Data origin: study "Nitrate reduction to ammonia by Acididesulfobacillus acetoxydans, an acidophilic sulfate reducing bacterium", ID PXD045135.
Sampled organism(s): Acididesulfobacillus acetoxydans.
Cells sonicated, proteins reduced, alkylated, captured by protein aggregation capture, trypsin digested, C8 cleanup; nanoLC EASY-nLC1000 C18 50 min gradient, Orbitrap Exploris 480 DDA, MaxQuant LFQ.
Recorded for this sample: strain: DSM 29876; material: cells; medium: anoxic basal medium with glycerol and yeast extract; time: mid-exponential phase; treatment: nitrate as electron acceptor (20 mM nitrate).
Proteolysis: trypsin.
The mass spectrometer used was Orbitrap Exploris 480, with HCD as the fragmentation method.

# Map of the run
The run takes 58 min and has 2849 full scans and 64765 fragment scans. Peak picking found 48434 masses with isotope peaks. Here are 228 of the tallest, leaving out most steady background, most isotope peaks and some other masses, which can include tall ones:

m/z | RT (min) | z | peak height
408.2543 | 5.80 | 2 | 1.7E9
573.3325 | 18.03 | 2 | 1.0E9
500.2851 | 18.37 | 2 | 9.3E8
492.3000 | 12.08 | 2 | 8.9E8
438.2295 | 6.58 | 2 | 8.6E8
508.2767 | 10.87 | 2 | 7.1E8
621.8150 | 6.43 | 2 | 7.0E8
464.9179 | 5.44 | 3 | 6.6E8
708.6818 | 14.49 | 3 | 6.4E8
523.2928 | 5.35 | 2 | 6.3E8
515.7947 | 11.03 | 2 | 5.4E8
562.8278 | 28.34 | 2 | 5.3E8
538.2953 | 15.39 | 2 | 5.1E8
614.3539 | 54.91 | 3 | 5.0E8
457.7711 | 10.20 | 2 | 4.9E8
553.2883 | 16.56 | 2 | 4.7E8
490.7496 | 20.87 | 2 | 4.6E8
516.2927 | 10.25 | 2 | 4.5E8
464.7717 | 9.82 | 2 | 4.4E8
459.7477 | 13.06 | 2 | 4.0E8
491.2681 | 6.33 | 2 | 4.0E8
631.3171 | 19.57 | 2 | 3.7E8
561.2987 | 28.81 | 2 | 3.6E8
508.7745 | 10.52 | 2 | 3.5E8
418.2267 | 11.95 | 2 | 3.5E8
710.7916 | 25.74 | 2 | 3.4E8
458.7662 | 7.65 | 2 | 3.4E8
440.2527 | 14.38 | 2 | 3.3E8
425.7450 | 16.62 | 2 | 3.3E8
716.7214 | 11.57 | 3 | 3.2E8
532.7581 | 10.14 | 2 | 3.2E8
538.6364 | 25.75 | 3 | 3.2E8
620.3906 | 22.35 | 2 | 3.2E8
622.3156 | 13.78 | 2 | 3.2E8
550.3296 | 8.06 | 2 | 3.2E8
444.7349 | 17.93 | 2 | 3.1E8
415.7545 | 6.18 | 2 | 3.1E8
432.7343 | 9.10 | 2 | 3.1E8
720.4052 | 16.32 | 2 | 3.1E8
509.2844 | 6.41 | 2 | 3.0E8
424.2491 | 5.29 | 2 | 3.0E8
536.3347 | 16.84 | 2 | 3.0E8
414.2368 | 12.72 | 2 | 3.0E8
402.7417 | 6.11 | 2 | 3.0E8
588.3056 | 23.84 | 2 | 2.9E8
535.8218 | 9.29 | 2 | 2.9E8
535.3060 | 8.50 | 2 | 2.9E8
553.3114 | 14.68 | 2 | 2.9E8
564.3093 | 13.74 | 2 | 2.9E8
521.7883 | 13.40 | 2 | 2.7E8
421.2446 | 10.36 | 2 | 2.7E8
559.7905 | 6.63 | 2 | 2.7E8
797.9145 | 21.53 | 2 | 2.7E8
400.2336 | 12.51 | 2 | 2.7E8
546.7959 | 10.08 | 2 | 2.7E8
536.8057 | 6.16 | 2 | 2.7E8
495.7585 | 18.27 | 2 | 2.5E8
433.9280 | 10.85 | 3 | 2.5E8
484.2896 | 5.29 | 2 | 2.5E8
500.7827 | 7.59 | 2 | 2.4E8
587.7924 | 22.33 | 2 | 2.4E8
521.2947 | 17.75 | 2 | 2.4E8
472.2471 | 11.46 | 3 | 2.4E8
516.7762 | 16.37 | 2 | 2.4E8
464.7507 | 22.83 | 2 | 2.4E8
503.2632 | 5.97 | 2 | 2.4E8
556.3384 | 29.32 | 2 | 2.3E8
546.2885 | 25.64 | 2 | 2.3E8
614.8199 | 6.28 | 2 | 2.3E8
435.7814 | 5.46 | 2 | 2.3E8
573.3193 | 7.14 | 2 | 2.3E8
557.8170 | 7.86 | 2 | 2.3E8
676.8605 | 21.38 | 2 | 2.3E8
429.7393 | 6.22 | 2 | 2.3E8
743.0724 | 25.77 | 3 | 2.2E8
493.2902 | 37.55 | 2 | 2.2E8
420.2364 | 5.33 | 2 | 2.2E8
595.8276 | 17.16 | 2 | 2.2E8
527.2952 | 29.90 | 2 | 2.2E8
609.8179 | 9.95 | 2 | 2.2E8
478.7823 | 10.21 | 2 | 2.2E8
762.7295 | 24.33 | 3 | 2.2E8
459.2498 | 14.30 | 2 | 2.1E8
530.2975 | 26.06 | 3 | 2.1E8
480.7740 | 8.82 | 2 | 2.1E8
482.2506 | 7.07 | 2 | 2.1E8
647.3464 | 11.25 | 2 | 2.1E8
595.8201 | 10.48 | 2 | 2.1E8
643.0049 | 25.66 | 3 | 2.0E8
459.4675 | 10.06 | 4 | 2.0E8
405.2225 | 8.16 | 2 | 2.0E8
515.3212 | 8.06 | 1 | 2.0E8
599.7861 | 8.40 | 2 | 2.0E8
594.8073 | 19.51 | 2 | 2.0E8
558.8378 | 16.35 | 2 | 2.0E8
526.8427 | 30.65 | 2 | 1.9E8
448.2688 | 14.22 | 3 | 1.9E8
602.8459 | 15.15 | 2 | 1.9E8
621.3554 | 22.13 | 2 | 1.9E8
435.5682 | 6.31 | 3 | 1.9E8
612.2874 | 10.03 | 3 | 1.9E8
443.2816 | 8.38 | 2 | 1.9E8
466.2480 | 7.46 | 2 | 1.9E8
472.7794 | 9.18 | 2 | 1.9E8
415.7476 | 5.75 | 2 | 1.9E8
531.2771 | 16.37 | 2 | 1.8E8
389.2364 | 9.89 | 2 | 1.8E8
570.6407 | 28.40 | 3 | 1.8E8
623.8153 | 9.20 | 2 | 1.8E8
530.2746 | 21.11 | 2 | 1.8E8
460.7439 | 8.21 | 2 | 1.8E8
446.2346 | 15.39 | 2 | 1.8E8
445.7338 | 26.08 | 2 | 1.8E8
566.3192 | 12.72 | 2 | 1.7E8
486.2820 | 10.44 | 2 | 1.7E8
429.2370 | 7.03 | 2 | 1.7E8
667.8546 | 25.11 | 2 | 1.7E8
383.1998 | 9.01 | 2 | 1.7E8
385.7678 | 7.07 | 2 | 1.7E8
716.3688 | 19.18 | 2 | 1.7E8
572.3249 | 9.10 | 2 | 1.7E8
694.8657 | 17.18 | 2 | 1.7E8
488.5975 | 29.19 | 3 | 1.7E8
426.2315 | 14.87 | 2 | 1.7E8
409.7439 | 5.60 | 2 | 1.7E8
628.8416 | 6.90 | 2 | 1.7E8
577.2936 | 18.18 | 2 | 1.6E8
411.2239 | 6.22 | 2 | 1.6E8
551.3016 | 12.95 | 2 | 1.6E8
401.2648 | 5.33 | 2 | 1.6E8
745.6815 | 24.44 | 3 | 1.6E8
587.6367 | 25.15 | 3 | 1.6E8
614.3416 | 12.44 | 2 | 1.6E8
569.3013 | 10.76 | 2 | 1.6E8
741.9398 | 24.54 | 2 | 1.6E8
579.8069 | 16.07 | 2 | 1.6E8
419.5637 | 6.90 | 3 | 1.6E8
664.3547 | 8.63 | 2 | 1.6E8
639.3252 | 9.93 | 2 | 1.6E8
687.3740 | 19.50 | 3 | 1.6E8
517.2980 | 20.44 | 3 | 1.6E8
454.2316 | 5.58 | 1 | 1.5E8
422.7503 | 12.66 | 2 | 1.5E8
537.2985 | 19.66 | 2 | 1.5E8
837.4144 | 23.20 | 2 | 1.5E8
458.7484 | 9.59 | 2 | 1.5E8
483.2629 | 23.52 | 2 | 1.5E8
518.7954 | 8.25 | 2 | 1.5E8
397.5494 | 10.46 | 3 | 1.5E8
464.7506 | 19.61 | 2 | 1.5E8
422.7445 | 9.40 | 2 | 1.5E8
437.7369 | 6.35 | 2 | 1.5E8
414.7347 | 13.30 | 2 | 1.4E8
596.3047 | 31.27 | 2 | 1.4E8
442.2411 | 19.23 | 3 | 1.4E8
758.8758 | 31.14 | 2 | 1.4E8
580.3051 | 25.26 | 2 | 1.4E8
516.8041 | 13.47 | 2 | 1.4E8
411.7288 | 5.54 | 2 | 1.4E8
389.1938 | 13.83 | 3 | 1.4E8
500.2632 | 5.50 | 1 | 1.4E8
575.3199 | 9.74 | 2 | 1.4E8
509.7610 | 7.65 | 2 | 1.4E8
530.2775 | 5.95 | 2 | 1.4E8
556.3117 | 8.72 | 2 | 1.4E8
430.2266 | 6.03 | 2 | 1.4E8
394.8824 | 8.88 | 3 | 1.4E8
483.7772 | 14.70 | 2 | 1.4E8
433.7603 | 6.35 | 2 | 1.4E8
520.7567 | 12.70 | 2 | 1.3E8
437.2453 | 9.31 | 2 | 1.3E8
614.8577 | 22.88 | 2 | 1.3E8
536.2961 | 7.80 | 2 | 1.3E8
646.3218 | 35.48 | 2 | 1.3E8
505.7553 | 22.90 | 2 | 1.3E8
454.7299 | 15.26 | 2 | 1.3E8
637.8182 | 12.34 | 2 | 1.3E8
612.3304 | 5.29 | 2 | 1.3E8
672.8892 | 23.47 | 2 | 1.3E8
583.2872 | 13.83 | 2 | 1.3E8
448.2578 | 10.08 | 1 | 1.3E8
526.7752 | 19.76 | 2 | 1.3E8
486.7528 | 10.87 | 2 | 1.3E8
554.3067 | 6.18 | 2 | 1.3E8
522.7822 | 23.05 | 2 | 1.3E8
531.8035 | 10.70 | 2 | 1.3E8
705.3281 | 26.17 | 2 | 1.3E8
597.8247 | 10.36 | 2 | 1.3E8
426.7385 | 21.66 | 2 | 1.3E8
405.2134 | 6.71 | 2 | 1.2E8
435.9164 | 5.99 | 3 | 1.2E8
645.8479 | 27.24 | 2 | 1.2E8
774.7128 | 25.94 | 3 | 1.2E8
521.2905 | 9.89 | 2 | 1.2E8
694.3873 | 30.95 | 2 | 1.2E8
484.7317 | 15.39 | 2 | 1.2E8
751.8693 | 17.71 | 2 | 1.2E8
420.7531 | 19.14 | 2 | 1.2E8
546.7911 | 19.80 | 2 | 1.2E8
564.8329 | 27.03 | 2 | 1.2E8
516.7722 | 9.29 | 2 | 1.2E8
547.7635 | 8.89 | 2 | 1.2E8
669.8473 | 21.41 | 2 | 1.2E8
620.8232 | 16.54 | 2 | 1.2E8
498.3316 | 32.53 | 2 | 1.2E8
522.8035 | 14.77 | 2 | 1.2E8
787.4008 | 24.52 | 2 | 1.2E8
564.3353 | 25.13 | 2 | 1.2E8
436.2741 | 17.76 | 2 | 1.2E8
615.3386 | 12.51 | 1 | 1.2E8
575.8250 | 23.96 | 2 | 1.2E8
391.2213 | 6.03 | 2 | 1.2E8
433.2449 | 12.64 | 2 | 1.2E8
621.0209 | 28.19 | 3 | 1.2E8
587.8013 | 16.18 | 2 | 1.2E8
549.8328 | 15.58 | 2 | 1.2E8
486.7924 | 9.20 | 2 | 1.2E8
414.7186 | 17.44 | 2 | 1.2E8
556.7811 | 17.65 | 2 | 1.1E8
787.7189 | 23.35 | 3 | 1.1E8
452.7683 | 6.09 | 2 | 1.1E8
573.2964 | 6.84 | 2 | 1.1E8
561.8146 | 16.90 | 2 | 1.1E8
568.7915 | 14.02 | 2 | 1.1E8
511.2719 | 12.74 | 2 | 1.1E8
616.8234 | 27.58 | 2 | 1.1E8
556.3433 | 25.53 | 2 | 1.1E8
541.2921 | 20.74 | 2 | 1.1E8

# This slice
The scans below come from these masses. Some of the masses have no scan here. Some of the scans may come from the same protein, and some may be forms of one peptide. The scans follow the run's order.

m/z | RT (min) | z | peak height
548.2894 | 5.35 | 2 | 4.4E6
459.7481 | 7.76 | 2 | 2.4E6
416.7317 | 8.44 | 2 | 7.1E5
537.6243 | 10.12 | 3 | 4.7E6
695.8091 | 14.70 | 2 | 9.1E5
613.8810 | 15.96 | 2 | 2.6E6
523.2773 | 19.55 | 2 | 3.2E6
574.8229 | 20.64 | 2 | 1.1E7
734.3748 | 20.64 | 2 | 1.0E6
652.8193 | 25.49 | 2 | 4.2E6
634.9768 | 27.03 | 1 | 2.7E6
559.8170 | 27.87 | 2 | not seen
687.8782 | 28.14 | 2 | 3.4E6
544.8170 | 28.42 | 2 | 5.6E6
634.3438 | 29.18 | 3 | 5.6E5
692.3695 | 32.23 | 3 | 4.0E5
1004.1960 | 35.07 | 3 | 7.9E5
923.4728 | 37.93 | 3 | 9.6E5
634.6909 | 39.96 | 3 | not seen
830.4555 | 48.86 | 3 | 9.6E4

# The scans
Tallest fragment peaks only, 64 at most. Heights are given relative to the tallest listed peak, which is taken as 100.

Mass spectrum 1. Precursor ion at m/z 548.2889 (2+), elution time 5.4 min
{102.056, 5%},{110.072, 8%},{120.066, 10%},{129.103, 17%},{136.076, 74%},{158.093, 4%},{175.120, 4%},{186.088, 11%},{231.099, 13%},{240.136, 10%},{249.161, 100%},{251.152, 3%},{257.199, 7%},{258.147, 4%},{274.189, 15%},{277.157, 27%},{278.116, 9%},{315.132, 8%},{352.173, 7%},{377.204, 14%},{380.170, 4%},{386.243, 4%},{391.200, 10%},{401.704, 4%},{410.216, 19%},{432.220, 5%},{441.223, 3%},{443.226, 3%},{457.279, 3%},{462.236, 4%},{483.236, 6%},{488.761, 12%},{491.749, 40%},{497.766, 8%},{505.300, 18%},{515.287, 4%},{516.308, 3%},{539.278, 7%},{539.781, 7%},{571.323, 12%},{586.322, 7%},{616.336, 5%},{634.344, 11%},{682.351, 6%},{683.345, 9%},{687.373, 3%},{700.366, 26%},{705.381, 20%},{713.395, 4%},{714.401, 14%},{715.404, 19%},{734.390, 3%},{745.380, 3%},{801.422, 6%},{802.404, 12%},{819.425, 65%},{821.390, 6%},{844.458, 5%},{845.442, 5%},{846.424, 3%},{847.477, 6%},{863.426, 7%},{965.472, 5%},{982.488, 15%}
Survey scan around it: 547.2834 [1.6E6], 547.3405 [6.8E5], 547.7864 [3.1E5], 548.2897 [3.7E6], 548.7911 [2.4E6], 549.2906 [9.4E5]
Identified fragments: 249.16 a2; 136.08 immonium Y; 819.43 y7; 491.75 y8^2; 277.16 b2; 705.38 y6; 410.22 y7^2; 505.30 y4; 982.49 y8; 377.20 y3; 231.10 y2-H2O; 802.40 y7-NH3; 488.76 b8^2; 634.34 y5; 186.09 NA internal; 240.14 EK-H2O internal; 120.07 y1; 391.20 b3; 278.12 YN internal; 315.13 NAE internal; 539.78 precursor-NH3^2; 257.20 KK internal; 483.24 y8-NH3^2; 847.48 b7; 102.06 y1-H2O; 616.34 y5-H2O; 401.70 y7-NH3^2; 386.24 EKK internal; 462.24 b4; 258.15 EK internal; 515.29 EKKE internal; 158.09 NA-CO internal; 443.23 NAEK internal; 687.37 y6-H2O; 457.28 AEKK internal
Rank 1: LYNAEKKET - almost certain, 99%

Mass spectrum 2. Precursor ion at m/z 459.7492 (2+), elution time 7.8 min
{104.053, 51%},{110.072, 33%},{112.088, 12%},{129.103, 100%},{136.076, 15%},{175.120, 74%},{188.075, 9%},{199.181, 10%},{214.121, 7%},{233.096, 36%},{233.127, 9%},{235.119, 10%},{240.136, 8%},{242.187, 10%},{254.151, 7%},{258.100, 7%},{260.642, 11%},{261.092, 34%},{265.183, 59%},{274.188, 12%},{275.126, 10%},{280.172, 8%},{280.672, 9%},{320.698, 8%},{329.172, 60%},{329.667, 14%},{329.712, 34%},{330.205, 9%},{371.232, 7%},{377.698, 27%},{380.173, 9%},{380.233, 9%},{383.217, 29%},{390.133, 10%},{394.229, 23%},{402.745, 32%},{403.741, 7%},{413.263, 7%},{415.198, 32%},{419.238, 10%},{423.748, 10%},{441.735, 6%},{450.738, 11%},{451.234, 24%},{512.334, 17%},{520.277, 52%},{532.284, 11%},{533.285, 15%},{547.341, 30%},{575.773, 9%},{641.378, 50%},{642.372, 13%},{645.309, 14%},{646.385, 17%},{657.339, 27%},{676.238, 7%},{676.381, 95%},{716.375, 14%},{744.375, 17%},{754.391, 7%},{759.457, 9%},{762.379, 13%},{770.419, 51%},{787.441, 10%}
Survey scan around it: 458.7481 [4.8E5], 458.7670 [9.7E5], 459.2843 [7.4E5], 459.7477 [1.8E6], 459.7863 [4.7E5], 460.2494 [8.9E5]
Identified fragments: 175.12 y1; 265.18 y4^2; 104.05 immonium M; 770.42 y6-NH3; 641.38 y5-NH3; 233.10 a2; 261.09 b2; 451.23 precursor-NH3^2; 394.23 y6^2; 512.33 y4-NH3; 744.38 b6; 716.38 a6; 645.31 b5; 274.19 y2; 112.09 immonium R-NH3; 450.74 precursor-H2O^2; 390.13 b3; 787.44 y6; 320.70 y5-H2O^2; 413.26 y3-NH3
Rank 1: MEEVRVR - highly likely, 95%

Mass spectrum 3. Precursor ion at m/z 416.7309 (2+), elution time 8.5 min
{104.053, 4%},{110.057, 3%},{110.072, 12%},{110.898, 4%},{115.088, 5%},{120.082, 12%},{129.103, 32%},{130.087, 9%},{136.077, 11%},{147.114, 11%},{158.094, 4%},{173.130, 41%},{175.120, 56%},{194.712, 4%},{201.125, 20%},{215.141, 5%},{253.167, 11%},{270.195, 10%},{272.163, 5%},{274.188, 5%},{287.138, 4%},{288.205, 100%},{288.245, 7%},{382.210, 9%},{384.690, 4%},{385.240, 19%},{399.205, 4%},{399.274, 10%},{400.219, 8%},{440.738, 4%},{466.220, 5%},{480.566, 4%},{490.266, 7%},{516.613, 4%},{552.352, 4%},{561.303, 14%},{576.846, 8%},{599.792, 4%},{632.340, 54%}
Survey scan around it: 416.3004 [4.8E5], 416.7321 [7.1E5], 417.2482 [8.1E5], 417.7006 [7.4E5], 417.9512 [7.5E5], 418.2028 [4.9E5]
Identified fragments: 175.12 y1; 632.34 y6; 173.13 a2; 201.13 b2; 561.30 y5; 490.27 y4; 274.19 y2; 272.16 b3; 158.09 y1-NH3
Rank 1: SLAASEVR - almost certain, 99%

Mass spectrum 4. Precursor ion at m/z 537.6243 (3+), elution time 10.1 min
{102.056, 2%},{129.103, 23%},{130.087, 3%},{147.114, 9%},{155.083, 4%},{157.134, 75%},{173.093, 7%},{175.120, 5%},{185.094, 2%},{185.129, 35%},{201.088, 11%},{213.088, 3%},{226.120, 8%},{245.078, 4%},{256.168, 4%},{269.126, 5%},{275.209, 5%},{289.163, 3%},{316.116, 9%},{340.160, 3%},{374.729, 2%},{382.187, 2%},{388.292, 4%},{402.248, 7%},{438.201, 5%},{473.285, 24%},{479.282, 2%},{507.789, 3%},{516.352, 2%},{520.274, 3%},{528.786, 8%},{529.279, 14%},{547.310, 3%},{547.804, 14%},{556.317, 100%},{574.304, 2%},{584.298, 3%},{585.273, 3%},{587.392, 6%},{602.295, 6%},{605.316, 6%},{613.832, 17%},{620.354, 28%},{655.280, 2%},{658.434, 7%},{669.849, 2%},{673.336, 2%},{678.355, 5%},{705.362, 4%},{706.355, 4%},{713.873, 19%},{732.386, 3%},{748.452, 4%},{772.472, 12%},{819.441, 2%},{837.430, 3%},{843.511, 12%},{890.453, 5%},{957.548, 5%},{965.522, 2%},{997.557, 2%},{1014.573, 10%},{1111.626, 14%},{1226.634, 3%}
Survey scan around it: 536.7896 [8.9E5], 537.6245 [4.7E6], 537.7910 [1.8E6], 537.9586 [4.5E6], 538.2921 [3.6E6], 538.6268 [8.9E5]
Identified fragments: 556.32 y11^2; 157.13 a2; 185.13 b2; 129.10 y1-H2O; 713.87 y14^2; 613.83 y12^2; 547.80 y11-NH3^2; 1111.63 y11; 772.47 y7; 843.51 y8; 201.09 AE internal; 1014.57 y10; 316.12 AED internal; 147.11 y1; 658.43 y6; 173.09 AE-CO internal; 605.32 y12-NH3^2; 587.39 y5; 275.21 y2; 269.13 PGN internal; 957.55 y9; 678.36 y13^2; 256.17 b3; 705.36 y14-NH3^2; 388.29 y3; 155.08 PG internal; 245.08 ED internal; 340.16 PGNA internal; 507.79 y10^2; 130.09 y1-NH3; 213.09 DP internal; 185.09 DP-CO internal; 102.06 immonium E; 669.85 y13-NH3^2; 516.35 y4; 479.28 y9^2; 997.56 y10-NH3
Rank 1: ALAEDPGNANAAQLKK - almost certain, 99%

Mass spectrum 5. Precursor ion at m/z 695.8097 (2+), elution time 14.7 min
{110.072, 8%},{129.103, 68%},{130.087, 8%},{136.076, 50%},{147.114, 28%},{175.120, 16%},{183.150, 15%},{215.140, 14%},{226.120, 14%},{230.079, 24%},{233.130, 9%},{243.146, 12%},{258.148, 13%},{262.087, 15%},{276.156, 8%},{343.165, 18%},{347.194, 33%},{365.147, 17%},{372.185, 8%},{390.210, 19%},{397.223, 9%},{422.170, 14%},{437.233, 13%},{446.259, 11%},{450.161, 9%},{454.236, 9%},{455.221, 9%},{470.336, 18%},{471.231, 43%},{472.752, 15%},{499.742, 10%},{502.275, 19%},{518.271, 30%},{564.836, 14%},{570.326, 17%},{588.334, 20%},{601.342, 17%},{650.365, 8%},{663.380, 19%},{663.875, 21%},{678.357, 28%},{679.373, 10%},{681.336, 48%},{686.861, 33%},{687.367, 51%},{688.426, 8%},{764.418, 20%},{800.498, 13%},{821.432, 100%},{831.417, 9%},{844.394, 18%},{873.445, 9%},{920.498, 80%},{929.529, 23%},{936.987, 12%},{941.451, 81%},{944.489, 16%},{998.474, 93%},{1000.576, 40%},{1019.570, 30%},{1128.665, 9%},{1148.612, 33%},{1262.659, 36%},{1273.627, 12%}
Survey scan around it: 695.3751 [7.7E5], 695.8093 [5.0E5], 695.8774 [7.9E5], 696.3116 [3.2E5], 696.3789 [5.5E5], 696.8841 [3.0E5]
Identified fragments: 998.47 y8; 941.45 y7; 136.08 immonium Y; 681.34 y5; 471.23 y7^2; 518.27 y4; 230.08 b3; 390.21 y3; 844.39 y6; 175.12 y1; 422.17 a5; 499.74 y8^2; 450.16 b5
Rank 1: GGDYGPYYQSQR - almost certain, 99%
Probable co-eluting peptide: KNEVVGYVAQAGR (2+, m/z 695.88): 243.15 b2; 502.28 y5; 570.33 b5; 601.34 y6; 821.43 y8; 920.50 y9; 1019.57 y10; 1148.61 y11; 1262.66 y12

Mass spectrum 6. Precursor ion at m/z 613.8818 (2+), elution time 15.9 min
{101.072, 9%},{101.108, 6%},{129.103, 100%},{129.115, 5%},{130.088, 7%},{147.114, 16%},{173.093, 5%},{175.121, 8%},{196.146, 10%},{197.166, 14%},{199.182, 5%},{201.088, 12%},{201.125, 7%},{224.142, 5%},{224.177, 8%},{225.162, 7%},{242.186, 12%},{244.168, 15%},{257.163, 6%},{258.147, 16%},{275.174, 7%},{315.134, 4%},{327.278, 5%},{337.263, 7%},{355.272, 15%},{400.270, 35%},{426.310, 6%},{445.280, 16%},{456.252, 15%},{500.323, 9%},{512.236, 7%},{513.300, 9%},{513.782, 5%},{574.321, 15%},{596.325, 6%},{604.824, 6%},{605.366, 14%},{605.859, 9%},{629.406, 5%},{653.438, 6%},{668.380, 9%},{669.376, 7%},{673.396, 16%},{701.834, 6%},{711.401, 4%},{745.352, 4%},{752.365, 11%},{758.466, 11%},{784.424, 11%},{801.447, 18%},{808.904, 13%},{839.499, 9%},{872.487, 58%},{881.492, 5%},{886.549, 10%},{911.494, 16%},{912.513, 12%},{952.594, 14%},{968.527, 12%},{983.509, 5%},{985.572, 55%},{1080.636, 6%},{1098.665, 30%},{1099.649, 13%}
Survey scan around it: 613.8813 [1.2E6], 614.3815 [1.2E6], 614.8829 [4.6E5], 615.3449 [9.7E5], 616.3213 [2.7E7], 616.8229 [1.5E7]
Identified fragments: 129.10 y1-H2O; 872.49 y8; 985.57 y9; 1098.67 y10; 801.45 y7; 445.28 y4; 673.40 y6; 258.15 y2-NH3; 147.11 y1; 355.27 b3; 574.32 y5; 605.37 precursor-NH3^2; 952.59 b9; 242.19 b2; 968.53 y9-NH3; 784.42 y7-NH3; 101.07 immonium Q; 839.50 b8; 224.18 b2-H2O; 275.17 y2; 130.09 y1-NH3; 337.26 b3-H2O; 225.16 b2-NH3; 101.11 a1; 653.44 b6; 257.16 y2-H2O; 426.31 b4; 1080.64 b10; 327.28 a3
Rank 1: KLIAQVEGLQK - almost certain, 99%

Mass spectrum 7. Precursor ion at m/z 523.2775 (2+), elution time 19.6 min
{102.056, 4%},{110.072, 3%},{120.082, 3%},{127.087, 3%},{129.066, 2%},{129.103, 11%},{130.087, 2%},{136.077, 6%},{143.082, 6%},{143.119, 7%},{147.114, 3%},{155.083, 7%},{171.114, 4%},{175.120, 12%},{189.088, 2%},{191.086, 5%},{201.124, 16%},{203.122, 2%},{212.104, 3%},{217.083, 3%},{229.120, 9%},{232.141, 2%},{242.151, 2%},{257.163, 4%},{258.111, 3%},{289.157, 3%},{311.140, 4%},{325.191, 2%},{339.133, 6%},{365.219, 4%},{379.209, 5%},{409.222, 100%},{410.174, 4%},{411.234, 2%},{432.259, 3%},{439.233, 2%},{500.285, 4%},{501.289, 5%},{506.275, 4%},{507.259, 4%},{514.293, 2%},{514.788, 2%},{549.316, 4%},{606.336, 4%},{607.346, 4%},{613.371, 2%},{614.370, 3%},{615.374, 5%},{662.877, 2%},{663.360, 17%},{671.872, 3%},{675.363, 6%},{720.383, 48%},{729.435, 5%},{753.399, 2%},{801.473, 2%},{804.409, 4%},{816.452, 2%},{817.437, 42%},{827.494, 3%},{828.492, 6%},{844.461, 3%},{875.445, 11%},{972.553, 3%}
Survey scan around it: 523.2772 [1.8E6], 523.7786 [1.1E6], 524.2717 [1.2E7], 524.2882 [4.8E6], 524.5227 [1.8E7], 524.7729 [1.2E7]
Identified fragments: 409.22 y9^2; 720.38 y8; 817.44 y9; 663.36 y7; 201.12 a2; 175.12 y1; 229.12 b2; 143.12 GI-CO internal; 155.08 PG internal; 379.21 y3; 549.32 y5; 171.11 GI internal; 102.06 immonium E; 606.34 y6; 212.10 PGG internal; 120.08 immonium F; 127.09 PG-CO internal; 232.14 y2; 439.23 PGGGGI internal
Rank 1: VEPGGGGIFGR - almost certain, 99%

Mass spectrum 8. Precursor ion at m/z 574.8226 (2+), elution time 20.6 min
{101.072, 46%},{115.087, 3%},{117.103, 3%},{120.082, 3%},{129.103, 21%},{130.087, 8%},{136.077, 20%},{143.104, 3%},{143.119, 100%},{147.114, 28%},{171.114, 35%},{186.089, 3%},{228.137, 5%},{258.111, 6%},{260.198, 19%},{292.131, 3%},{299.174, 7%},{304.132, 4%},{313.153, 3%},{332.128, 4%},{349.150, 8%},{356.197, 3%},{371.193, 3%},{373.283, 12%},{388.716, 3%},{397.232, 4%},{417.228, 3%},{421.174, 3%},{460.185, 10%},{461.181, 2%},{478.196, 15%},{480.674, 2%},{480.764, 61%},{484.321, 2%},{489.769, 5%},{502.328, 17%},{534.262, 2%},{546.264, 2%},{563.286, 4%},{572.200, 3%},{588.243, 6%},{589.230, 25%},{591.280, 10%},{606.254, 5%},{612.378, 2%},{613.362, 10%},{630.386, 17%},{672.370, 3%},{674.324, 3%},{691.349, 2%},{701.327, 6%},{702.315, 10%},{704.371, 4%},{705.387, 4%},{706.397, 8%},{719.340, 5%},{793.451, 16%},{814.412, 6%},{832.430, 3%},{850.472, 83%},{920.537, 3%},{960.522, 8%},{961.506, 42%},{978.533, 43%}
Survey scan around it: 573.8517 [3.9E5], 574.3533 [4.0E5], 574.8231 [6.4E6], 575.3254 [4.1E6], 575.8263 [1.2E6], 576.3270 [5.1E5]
Identified fragments: 143.12 a2; 850.47 y7; 480.76 y8-H2O^2; 101.07 immonium Q; 978.53 y8; 961.51 y8-NH3; 171.11 b2; 147.11 y1; 129.10 y1-H2O; 136.08 immonium Y; 260.20 y2; 502.33 y4; 630.39 y5; 793.45 y6; 478.20 GYQE internal; 373.28 y3; 613.36 y5-NH3; 130.09 y1-NH3; 349.15 QGY internal; 960.52 y8-H2O; 299.17 b3; 258.11 QE internal; 489.77 y8^2; 228.14 VQ internal; 397.23 y6^2; 371.19 QEI internal; 186.09 QG internal; 292.13 YQ internal; 356.20 b4; 417.23 y7-NH3^2; 388.72 y6-NH3^2; 421.17 YQE internal; 484.32 y4-H2O; 612.38 y5-H2O; 534.26 YQEI internal
Rank 1: AVQGYQEILK - almost certain, 99%

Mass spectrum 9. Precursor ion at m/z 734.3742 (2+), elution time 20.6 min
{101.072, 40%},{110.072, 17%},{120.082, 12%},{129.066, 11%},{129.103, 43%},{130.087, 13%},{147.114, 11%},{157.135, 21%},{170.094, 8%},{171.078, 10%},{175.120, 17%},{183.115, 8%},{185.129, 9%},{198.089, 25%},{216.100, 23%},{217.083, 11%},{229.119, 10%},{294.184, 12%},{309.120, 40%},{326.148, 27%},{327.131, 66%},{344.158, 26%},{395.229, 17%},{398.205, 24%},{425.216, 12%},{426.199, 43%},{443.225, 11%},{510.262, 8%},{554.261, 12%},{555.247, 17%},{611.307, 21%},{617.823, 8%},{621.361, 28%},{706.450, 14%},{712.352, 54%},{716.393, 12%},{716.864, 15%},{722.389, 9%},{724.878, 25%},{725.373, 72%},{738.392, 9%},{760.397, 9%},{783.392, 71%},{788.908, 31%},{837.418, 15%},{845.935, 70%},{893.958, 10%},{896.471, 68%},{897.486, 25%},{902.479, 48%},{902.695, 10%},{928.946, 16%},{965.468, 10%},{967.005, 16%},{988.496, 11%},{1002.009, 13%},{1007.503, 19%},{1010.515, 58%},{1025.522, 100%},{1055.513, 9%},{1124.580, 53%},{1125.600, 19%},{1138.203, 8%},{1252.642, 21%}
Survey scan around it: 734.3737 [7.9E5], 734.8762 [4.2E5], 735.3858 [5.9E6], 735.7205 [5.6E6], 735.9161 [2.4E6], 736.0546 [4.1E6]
Identified fragments: 1025.52 y9; 725.37 precursor-H2O^2; 783.39 y7; 896.47 y8; 327.13 b3-NH3; 712.35 y6; 1124.58 y10; 129.10 y1-H2O; 426.20 b4-NH3; 101.07 a1; 326.15 b3-H2O; 344.16 b3; 198.09 b2-H2O; 216.10 b2; 157.14 LA-CO internal; 611.31 y5; 1252.64 y11; 1007.50 y9-H2O; 395.23 y3; 555.25 b5-NH3; 130.09 y1-NH3; 425.22 b4-H2O; 294.18 y2; 120.08 immonium F; 554.26 b5-H2O; 443.23 b4; 217.08 TD internal; 147.11 y1; 229.12 VE internal; 1055.51 b10-H2O; 185.13 LA internal; 738.39 b7-H2O; 510.26 y4; 617.82 y11-H2O^2
Rank 1: QSQVELATTDTFK - almost certain, 99%

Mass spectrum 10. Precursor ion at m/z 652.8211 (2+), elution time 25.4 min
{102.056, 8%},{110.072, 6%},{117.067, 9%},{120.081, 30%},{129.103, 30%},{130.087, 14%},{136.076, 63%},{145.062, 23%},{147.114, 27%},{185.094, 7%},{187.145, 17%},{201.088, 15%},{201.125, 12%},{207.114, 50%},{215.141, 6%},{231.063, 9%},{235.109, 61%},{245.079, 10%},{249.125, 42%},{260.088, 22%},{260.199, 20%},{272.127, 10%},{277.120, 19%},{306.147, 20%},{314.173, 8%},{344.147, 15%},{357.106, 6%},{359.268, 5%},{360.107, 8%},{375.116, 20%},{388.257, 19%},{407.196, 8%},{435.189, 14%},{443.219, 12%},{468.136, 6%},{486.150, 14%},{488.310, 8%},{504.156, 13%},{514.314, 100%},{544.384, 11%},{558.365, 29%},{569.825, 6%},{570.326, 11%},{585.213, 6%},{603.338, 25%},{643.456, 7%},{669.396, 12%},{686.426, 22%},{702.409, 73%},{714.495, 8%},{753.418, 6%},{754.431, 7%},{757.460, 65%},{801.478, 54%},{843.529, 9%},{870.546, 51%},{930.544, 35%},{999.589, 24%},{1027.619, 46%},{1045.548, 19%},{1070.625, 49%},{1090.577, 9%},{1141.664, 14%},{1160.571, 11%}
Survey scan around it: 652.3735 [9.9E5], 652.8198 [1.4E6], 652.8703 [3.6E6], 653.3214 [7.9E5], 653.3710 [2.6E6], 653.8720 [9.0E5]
Identified fragments: 702.41 y6; 801.48 y7; 129.10 y1-H2O; 147.11 y1; 603.34 y5; 145.06 b2; 260.09 b3; 260.20 y2; 375.12 b4; 1045.55 y9; 344.15 DEV internal; 130.09 y1-NH3; 486.15 b5-H2O; 504.16 b5; 443.22 DEVV internal; 1160.57 y10; 117.07 a2; 314.17 VVD internal; 102.06 immonium E; 488.31 y4; 360.11 DDE internal; 357.11 b4-H2O; 585.21 b6-H2O; 359.27 y3
Rank 1: SGDDEVVDEVLK - almost certain, 99%
Probable co-eluting peptide: YAAELAQGIGAIK (2+, m/z 652.87): 235.11 b2; 306.15 b3; 388.26 y4; 435.19 b4; 558.37 y6; 686.43 y7; 757.46 y8; 870.55 y9; 999.59 y10; 1070.63 y11; 1141.66 y12

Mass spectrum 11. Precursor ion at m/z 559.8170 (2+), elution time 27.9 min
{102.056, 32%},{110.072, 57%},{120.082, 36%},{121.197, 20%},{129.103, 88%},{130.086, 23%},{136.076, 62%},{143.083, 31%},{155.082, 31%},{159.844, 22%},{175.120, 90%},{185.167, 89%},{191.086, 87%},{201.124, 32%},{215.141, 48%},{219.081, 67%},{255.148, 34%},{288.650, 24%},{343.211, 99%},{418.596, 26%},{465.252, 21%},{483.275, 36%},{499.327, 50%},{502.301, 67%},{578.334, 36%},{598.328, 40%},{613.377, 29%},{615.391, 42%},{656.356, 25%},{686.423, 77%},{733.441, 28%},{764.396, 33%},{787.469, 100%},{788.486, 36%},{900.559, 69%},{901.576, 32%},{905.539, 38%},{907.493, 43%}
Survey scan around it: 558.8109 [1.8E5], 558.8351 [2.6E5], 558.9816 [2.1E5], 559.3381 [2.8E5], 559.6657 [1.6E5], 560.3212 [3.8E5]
Identified fragments: 787.47 y9; 129.10 y1-H2O; 191.09 a2; 686.42 y8; 900.56 y10; 502.30 y6; 219.08 b2; 615.39 y7; 656.36 b7-H2O; 130.09 y1-NH3
Rank 1: SMITAIGAGLGK - highly likely, 90%

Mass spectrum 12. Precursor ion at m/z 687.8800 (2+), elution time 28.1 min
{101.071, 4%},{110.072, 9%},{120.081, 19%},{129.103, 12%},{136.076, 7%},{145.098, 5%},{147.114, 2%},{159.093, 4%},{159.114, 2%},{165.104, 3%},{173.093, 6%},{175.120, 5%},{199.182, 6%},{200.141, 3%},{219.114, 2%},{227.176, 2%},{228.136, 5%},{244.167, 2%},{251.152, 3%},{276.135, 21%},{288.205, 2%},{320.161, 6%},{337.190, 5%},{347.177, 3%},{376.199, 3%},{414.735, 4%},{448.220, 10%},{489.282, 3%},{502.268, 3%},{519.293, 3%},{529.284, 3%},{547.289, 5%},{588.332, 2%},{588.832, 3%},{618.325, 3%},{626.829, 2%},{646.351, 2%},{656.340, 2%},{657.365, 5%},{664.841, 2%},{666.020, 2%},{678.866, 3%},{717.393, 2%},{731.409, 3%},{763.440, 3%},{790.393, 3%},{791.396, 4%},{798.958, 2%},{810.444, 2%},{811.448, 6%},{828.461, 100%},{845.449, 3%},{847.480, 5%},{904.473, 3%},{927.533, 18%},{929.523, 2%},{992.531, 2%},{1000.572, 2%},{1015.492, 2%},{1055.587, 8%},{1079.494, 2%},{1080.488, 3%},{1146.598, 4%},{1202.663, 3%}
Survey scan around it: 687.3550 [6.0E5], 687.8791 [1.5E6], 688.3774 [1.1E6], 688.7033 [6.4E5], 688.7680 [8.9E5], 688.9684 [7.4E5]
Identified fragments: 828.46 y7; 276.14 FQ internal; 120.08 immonium F; 927.53 y8; 448.22 b4; 1055.59 y9; 173.09 b2; 320.16 b3; 175.12 y1; 228.14 QV internal; 547.29 b5; 145.10 a2; 101.07 immonium Q; 414.74 y7^2; 1202.66 y10; 489.28 y4; 376.20 y3; 618.33 y5; 519.29 y9-H2O^2; 529.28 b5-H2O; 200.14 QV-CO internal; 731.41 y6; 678.87 precursor-H2O^2; 219.11 AF internal; 810.44 y7-H2O
Rank 1: TAFQVPIEISNR - almost certain, 99%

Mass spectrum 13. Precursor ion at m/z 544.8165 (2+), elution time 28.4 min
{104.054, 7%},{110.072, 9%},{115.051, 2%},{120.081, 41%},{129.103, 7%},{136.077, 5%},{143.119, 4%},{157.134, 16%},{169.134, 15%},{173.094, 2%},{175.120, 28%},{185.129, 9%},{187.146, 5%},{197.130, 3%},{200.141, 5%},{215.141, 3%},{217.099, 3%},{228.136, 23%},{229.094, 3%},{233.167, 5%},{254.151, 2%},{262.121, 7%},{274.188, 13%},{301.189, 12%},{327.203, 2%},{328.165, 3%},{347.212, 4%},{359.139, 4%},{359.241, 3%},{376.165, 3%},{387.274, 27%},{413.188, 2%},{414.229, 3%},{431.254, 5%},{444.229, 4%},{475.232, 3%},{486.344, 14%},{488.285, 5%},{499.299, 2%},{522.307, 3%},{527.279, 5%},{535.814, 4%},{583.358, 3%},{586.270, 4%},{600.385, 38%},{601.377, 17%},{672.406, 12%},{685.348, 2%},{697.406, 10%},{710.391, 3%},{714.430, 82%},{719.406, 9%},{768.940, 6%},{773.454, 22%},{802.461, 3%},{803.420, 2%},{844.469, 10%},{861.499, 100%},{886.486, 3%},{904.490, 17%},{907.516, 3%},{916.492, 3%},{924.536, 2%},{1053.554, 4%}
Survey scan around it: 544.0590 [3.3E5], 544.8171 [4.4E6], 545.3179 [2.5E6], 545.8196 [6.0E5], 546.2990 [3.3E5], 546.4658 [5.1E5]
Identified fragments: 861.50 y7; 714.43 y6; 120.08 immonium F; 600.39 y5; 175.12 y1; 387.27 y3; 228.14 b3; 486.34 y4; 274.19 y2; 844.47 y7-NH3; 697.41 y6-NH3; 262.12 FN internal; 431.25 y7^2; 200.14 a3; 586.27 b6-NH3; 535.81 precursor-H2O^2; 583.36 y5-NH3; 376.17 FNN internal; 475.23 FNNV internal; 229.09 NN internal; 328.17 NNV internal; 327.20 NVL internal; 115.05 b2
Rank 1: GGIFNNVLVR - almost certain, 99%
Probable co-eluting peptide: ALMTALEIAR (2+, m/z 544.81): 185.13 b2; 359.24 y3; 488.29 y4; 672.41 y6; 773.45 y7

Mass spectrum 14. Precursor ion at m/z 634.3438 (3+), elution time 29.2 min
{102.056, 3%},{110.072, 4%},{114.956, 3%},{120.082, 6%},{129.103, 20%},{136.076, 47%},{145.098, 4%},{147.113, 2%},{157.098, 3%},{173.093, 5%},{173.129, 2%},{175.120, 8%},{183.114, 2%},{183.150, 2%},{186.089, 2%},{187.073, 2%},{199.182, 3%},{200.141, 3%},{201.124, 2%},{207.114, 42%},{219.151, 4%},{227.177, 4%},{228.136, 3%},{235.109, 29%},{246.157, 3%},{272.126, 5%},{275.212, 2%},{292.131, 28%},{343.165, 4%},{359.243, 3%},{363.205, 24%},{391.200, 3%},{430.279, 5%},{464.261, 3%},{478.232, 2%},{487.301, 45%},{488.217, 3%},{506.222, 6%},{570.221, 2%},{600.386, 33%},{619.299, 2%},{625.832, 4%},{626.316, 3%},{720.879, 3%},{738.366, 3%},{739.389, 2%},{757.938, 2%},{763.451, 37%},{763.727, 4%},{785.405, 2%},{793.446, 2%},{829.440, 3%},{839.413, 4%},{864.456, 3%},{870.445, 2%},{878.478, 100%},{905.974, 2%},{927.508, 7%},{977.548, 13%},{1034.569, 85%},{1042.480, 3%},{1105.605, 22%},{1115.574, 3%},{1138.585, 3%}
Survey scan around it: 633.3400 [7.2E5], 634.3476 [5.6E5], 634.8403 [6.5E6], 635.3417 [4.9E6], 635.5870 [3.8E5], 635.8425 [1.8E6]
Identified fragments: 136.08 immonium Y; 129.10 y1-H2O; 110.07 immonium H; 102.06 immonium E; 1042.48 b9; 757.94 y12^2; 187.07 b2; 147.11 y1; 275.21 y2; 793.45 y13^2
Rank 1: ADEAHLLYEVLKDEKK - highly likely, 90%
Probable co-eluting peptide: YAGVDYIGALAR (2+, m/z 634.84): 175.12 y1; 235.11 b2; 246.16 y2; 292.13 b3; 359.24 y3; 391.20 b4; 430.28 y4; 487.30 y5; 600.39 y6; 763.45 y7; 878.48 y8; 977.55 y9; 1034.57 y10; 1105.61 y11

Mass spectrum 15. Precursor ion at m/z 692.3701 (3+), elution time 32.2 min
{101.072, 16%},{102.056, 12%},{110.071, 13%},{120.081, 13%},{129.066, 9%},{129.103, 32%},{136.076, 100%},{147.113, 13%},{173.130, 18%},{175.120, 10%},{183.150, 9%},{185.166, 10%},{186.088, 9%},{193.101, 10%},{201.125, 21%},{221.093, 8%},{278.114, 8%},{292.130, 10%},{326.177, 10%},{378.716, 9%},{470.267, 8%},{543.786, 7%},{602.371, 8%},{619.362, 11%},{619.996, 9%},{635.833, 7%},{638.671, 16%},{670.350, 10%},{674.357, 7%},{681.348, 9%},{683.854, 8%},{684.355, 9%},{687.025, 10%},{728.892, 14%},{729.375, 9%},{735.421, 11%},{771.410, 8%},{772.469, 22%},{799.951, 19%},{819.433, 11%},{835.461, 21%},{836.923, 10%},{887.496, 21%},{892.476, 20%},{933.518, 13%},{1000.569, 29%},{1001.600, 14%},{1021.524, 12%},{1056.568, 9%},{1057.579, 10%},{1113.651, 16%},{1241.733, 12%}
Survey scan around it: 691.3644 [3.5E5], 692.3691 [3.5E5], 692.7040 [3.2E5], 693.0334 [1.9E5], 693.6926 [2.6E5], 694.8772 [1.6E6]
Identified fragments: 136.08 immonium Y; 129.10 y1-H2O; 1000.57 y9; 772.47 y7; 887.50 y8; 835.46 y15^2; 892.48 y16^2; 799.95 y14^2; 1113.65 y10; 101.07 a2; 147.11 y1; 102.06 immonium E; 1241.73 y11; 735.42 y13^2; 292.13 b3; 186.09 NA internal; 129.07 b2; 278.11 YN internal; 221.09 GY internal; 602.37 y5
Rank 1: AGYNAEDIQILDGLEAVRK - almost certain, 99%

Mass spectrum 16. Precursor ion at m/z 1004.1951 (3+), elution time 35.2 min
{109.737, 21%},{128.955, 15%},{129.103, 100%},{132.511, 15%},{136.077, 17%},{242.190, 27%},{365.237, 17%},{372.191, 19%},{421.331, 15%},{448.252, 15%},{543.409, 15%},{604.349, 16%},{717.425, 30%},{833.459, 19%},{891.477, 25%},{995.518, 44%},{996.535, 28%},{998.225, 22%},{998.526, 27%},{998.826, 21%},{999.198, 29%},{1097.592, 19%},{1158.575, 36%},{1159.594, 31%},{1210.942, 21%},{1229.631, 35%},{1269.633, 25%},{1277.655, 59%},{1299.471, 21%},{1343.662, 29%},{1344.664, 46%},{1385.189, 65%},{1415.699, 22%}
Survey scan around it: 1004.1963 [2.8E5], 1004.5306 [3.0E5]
Identified fragments: 1385.19 y25^2; 1277.66 y23^2; 1344.66 y12; 995.52 y9; 1158.58 y10; 1229.63 y11; 717.43 y7; 998.53 precursor-NH3^3; 242.19 b2; 891.48 b16^2; 1415.70 y13; 1097.59 b10; 136.08 immonium Y; 604.35 y6; 448.25 y4
Rank 1: LKSQPDDVTLKEQLAN(deam)AYYDLGVTATR - highly likely, 85%

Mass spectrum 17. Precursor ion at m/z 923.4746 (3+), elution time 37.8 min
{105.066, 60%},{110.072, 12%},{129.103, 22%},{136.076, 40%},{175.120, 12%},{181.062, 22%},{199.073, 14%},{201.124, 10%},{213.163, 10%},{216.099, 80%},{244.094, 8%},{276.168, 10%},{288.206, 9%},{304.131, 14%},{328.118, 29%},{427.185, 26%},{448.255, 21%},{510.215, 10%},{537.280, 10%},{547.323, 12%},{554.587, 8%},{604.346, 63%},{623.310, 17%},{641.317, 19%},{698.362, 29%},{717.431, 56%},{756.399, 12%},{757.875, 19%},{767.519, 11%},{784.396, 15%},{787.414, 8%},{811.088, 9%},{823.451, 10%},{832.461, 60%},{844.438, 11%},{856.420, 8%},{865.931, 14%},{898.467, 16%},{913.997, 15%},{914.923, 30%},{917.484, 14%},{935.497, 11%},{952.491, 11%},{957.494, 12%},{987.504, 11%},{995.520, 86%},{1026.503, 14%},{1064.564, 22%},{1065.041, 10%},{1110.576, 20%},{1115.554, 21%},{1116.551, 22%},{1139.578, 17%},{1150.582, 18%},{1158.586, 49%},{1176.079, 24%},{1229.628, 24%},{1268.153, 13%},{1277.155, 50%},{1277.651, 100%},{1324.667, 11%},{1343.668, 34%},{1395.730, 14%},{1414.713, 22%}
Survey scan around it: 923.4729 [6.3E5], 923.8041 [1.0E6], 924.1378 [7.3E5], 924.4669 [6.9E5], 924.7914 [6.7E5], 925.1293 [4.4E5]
Compared with scan 16, the neutral mass is about 242.16 Da lighter. The peaks in common include that scan's y4, y6, y7, y9, y10 and y11.
Identified fragments: 1277.65 y23^2+i; 995.52 y9; 216.10 b2; 604.35 y6; 832.46 y8; 717.43 y7; 1277.16 y23^2; 1158.59 y10; 136.08 immonium Y; 1343.67 y12; 328.12 PDD internal; 427.19 PDDV internal; 1229.63 y11; 1414.71 y13; 448.26 y4; 641.32 PDDVTL internal; 199.07 b2-NH3; 1026.50 b18^2; 1268.15 y23-H2O^2; 175.12 y1; 547.32 y5; 276.17 y2; 201.12 VT internal; 856.42 b8
Rank 1: SQPDDVTLKEQLANAYYDLGVTATR - almost certain, 99%

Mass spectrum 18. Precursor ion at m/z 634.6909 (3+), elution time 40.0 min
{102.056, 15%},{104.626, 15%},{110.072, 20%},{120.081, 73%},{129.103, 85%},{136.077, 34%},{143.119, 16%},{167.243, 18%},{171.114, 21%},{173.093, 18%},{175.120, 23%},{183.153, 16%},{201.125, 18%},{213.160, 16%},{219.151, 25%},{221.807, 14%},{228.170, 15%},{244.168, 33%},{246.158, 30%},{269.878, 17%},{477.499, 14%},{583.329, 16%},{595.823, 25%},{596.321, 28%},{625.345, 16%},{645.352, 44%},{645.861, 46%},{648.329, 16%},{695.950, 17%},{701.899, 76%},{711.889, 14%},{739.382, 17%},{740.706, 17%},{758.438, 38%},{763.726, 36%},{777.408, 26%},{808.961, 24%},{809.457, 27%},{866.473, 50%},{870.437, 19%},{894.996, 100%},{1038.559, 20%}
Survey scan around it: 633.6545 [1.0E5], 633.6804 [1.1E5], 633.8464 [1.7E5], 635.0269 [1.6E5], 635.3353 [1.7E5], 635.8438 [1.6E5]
Identified fragments: 895.00 y16^2; 701.90 y12^2; 120.08 immonium F; 866.47 y15^2; 645.35 y11^2; 758.44 y13^2; 246.16 y2; 596.32 y10^2+i; 809.46 y14^2+i; 595.82 y10^2; 808.96 y14^2; 175.12 y1; 171.11 b2; 143.12 a2; 213.16 LV internal; 102.06 immonium E
Rank 1: IGDTLLVEFGNRVLEAR - almost certain, 99%

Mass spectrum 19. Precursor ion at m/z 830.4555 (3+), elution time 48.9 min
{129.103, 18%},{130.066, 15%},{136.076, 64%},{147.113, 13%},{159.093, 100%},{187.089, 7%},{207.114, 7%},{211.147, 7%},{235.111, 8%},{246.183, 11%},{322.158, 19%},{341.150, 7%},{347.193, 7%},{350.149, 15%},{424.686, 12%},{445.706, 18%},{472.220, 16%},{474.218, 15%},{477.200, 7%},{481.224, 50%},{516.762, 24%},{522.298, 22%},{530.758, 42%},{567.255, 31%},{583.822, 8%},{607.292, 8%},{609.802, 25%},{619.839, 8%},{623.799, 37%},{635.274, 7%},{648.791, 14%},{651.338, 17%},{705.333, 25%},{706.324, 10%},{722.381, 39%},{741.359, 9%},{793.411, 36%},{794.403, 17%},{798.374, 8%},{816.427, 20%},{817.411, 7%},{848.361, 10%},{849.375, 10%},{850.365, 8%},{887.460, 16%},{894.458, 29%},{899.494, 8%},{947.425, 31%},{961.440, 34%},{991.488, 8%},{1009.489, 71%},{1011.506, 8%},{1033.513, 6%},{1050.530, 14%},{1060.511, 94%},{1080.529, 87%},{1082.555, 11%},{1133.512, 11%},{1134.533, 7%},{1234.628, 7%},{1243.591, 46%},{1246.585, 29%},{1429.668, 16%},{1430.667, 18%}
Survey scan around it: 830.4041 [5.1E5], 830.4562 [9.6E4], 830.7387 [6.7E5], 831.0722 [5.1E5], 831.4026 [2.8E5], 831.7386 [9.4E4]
Identified fragments: 136.08 immonium Y; 516.76 y10-H2O^2; 816.43 y8; 129.10 y1-H2O; 887.46 y9; 130.07 y2-NH3^2; 1050.53 y10; 147.11 y1; 619.84 b12-NH3^2; 899.49 b8; 583.82 b11-H2O^2; 347.19 y3; 1234.63 y12; 1033.51 y10-NH3
Rank 1: KDTNLVLDLATAALYAGQNGLAEK - highly likely, 90%
Probable co-eluting peptide: IPENPHDSAVWYADTAAEFEVK (3+, m/z 830.40): 211.15 b2; 246.18 y2; 522.30 y4; 651.34 y5; 793.41 y7; 894.46 y8; 961.44 b9; 1009.49 y9; 1060.51 b10; 1080.53 y10; 1243.59 y11; 1246.59 b11; 1429.67 y12

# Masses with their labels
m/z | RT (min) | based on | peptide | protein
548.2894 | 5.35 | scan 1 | LYNAEKKET | gltX
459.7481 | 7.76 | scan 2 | MEEVRVR | gltX
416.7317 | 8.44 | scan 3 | SLAASEVR | gltX
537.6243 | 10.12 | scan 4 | ALAEDPGNANAAQLKK | TPR repeat region circular profile (A0A8S0WL19)
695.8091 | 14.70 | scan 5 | GGDYGPYYQSQR | gltX
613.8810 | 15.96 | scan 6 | KLIAQVEGLQK | TPR repeat region circular profile (A0A8S0WL19)
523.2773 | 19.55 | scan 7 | VEPGGGGIFGR | DNA helicase II (A0A8S0WPQ5)
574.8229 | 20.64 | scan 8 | AVQGYQEILK | TPR repeat region circular profile (A0A8S0WL19)
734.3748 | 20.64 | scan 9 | QSQVELATTDTFK | Phosphate propanoyltransferase (A0A8S0XYH7)
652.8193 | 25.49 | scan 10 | SGDDEVVDEVLK | Metal-sensitive transcriptional repressor (A0A8S0WM96)
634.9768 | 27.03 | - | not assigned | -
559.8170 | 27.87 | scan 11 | SMITAIGAGLGK | DNA topoisomerase (ATP-hydrolyzing) (A0A8S0WH31)
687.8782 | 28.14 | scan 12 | TAFQVPIEISNR | Phosphate propanoyltransferase (A0A8S0XYH7)
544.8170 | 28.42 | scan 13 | GGIFNNVLVR | Phosphate propanoyltransferase (A0A8S0XYH7)
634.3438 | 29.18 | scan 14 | ADEAHLLYEVLKDEKK | rqcP
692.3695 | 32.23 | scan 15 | AGYNAEDIQILDGLEAVRK | DNA topoisomerase (ATP-hydrolyzing) (A0A8S0WH31)
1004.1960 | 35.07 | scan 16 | LKSQPDDVTLKEQLAN(deam)AYYDLGVTATR | TPR repeat region circular profile (A0A8S0WL19)
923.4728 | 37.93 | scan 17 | SQPDDVTLKEQLANAYYDLGVTATR | TPR repeat region circular profile (A0A8S0WL19)
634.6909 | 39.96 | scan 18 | IGDTLLVEFGNRVLEAR | rqcP
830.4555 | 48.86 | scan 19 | KDTNLVLDLATAALYAGQNGLAEK | TPR repeat region circular profile (A0A8S0WL19)

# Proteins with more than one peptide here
- Scans 1, 2, 3 and 5: 4 peptides of Glutamate--tRNA ligase (gltX, A0A8S0XXG8). These scans cover residues 1-7, 76-87, 136-143 and 488-496 of its 496 residues.
- Scans 4, 6, 8, 16, 17 and 19: 6 peptides of TPR repeat region circular profile (DEACI_0401, A0A8S0WL19). These scans cover residues 72-98, 111-120, 123-146 and 186-211 of its 214 residues.
- Scans 9, 12 and 13: 3 peptides of Phosphate propanoyltransferase (DEACI_2860, A0A8S0XYH7). These scans cover residues 2-13, 71-83 and 151-160 of its 199 residues.
- Scans 11 and 15: 2 peptides of DNA topoisomerase (ATP-hydrolyzing) (DEACI_2839, A0A8S0WH31). These scans cover residues 2-20 and 471-482 of its 633 residues.
- Scans 14 and 18: 2 peptides of RQC P-site tRNA stabilizing factor (rqcP, A0A8S0WVV9). These scans cover residues 43-59 and 69-84 of its 94 residues.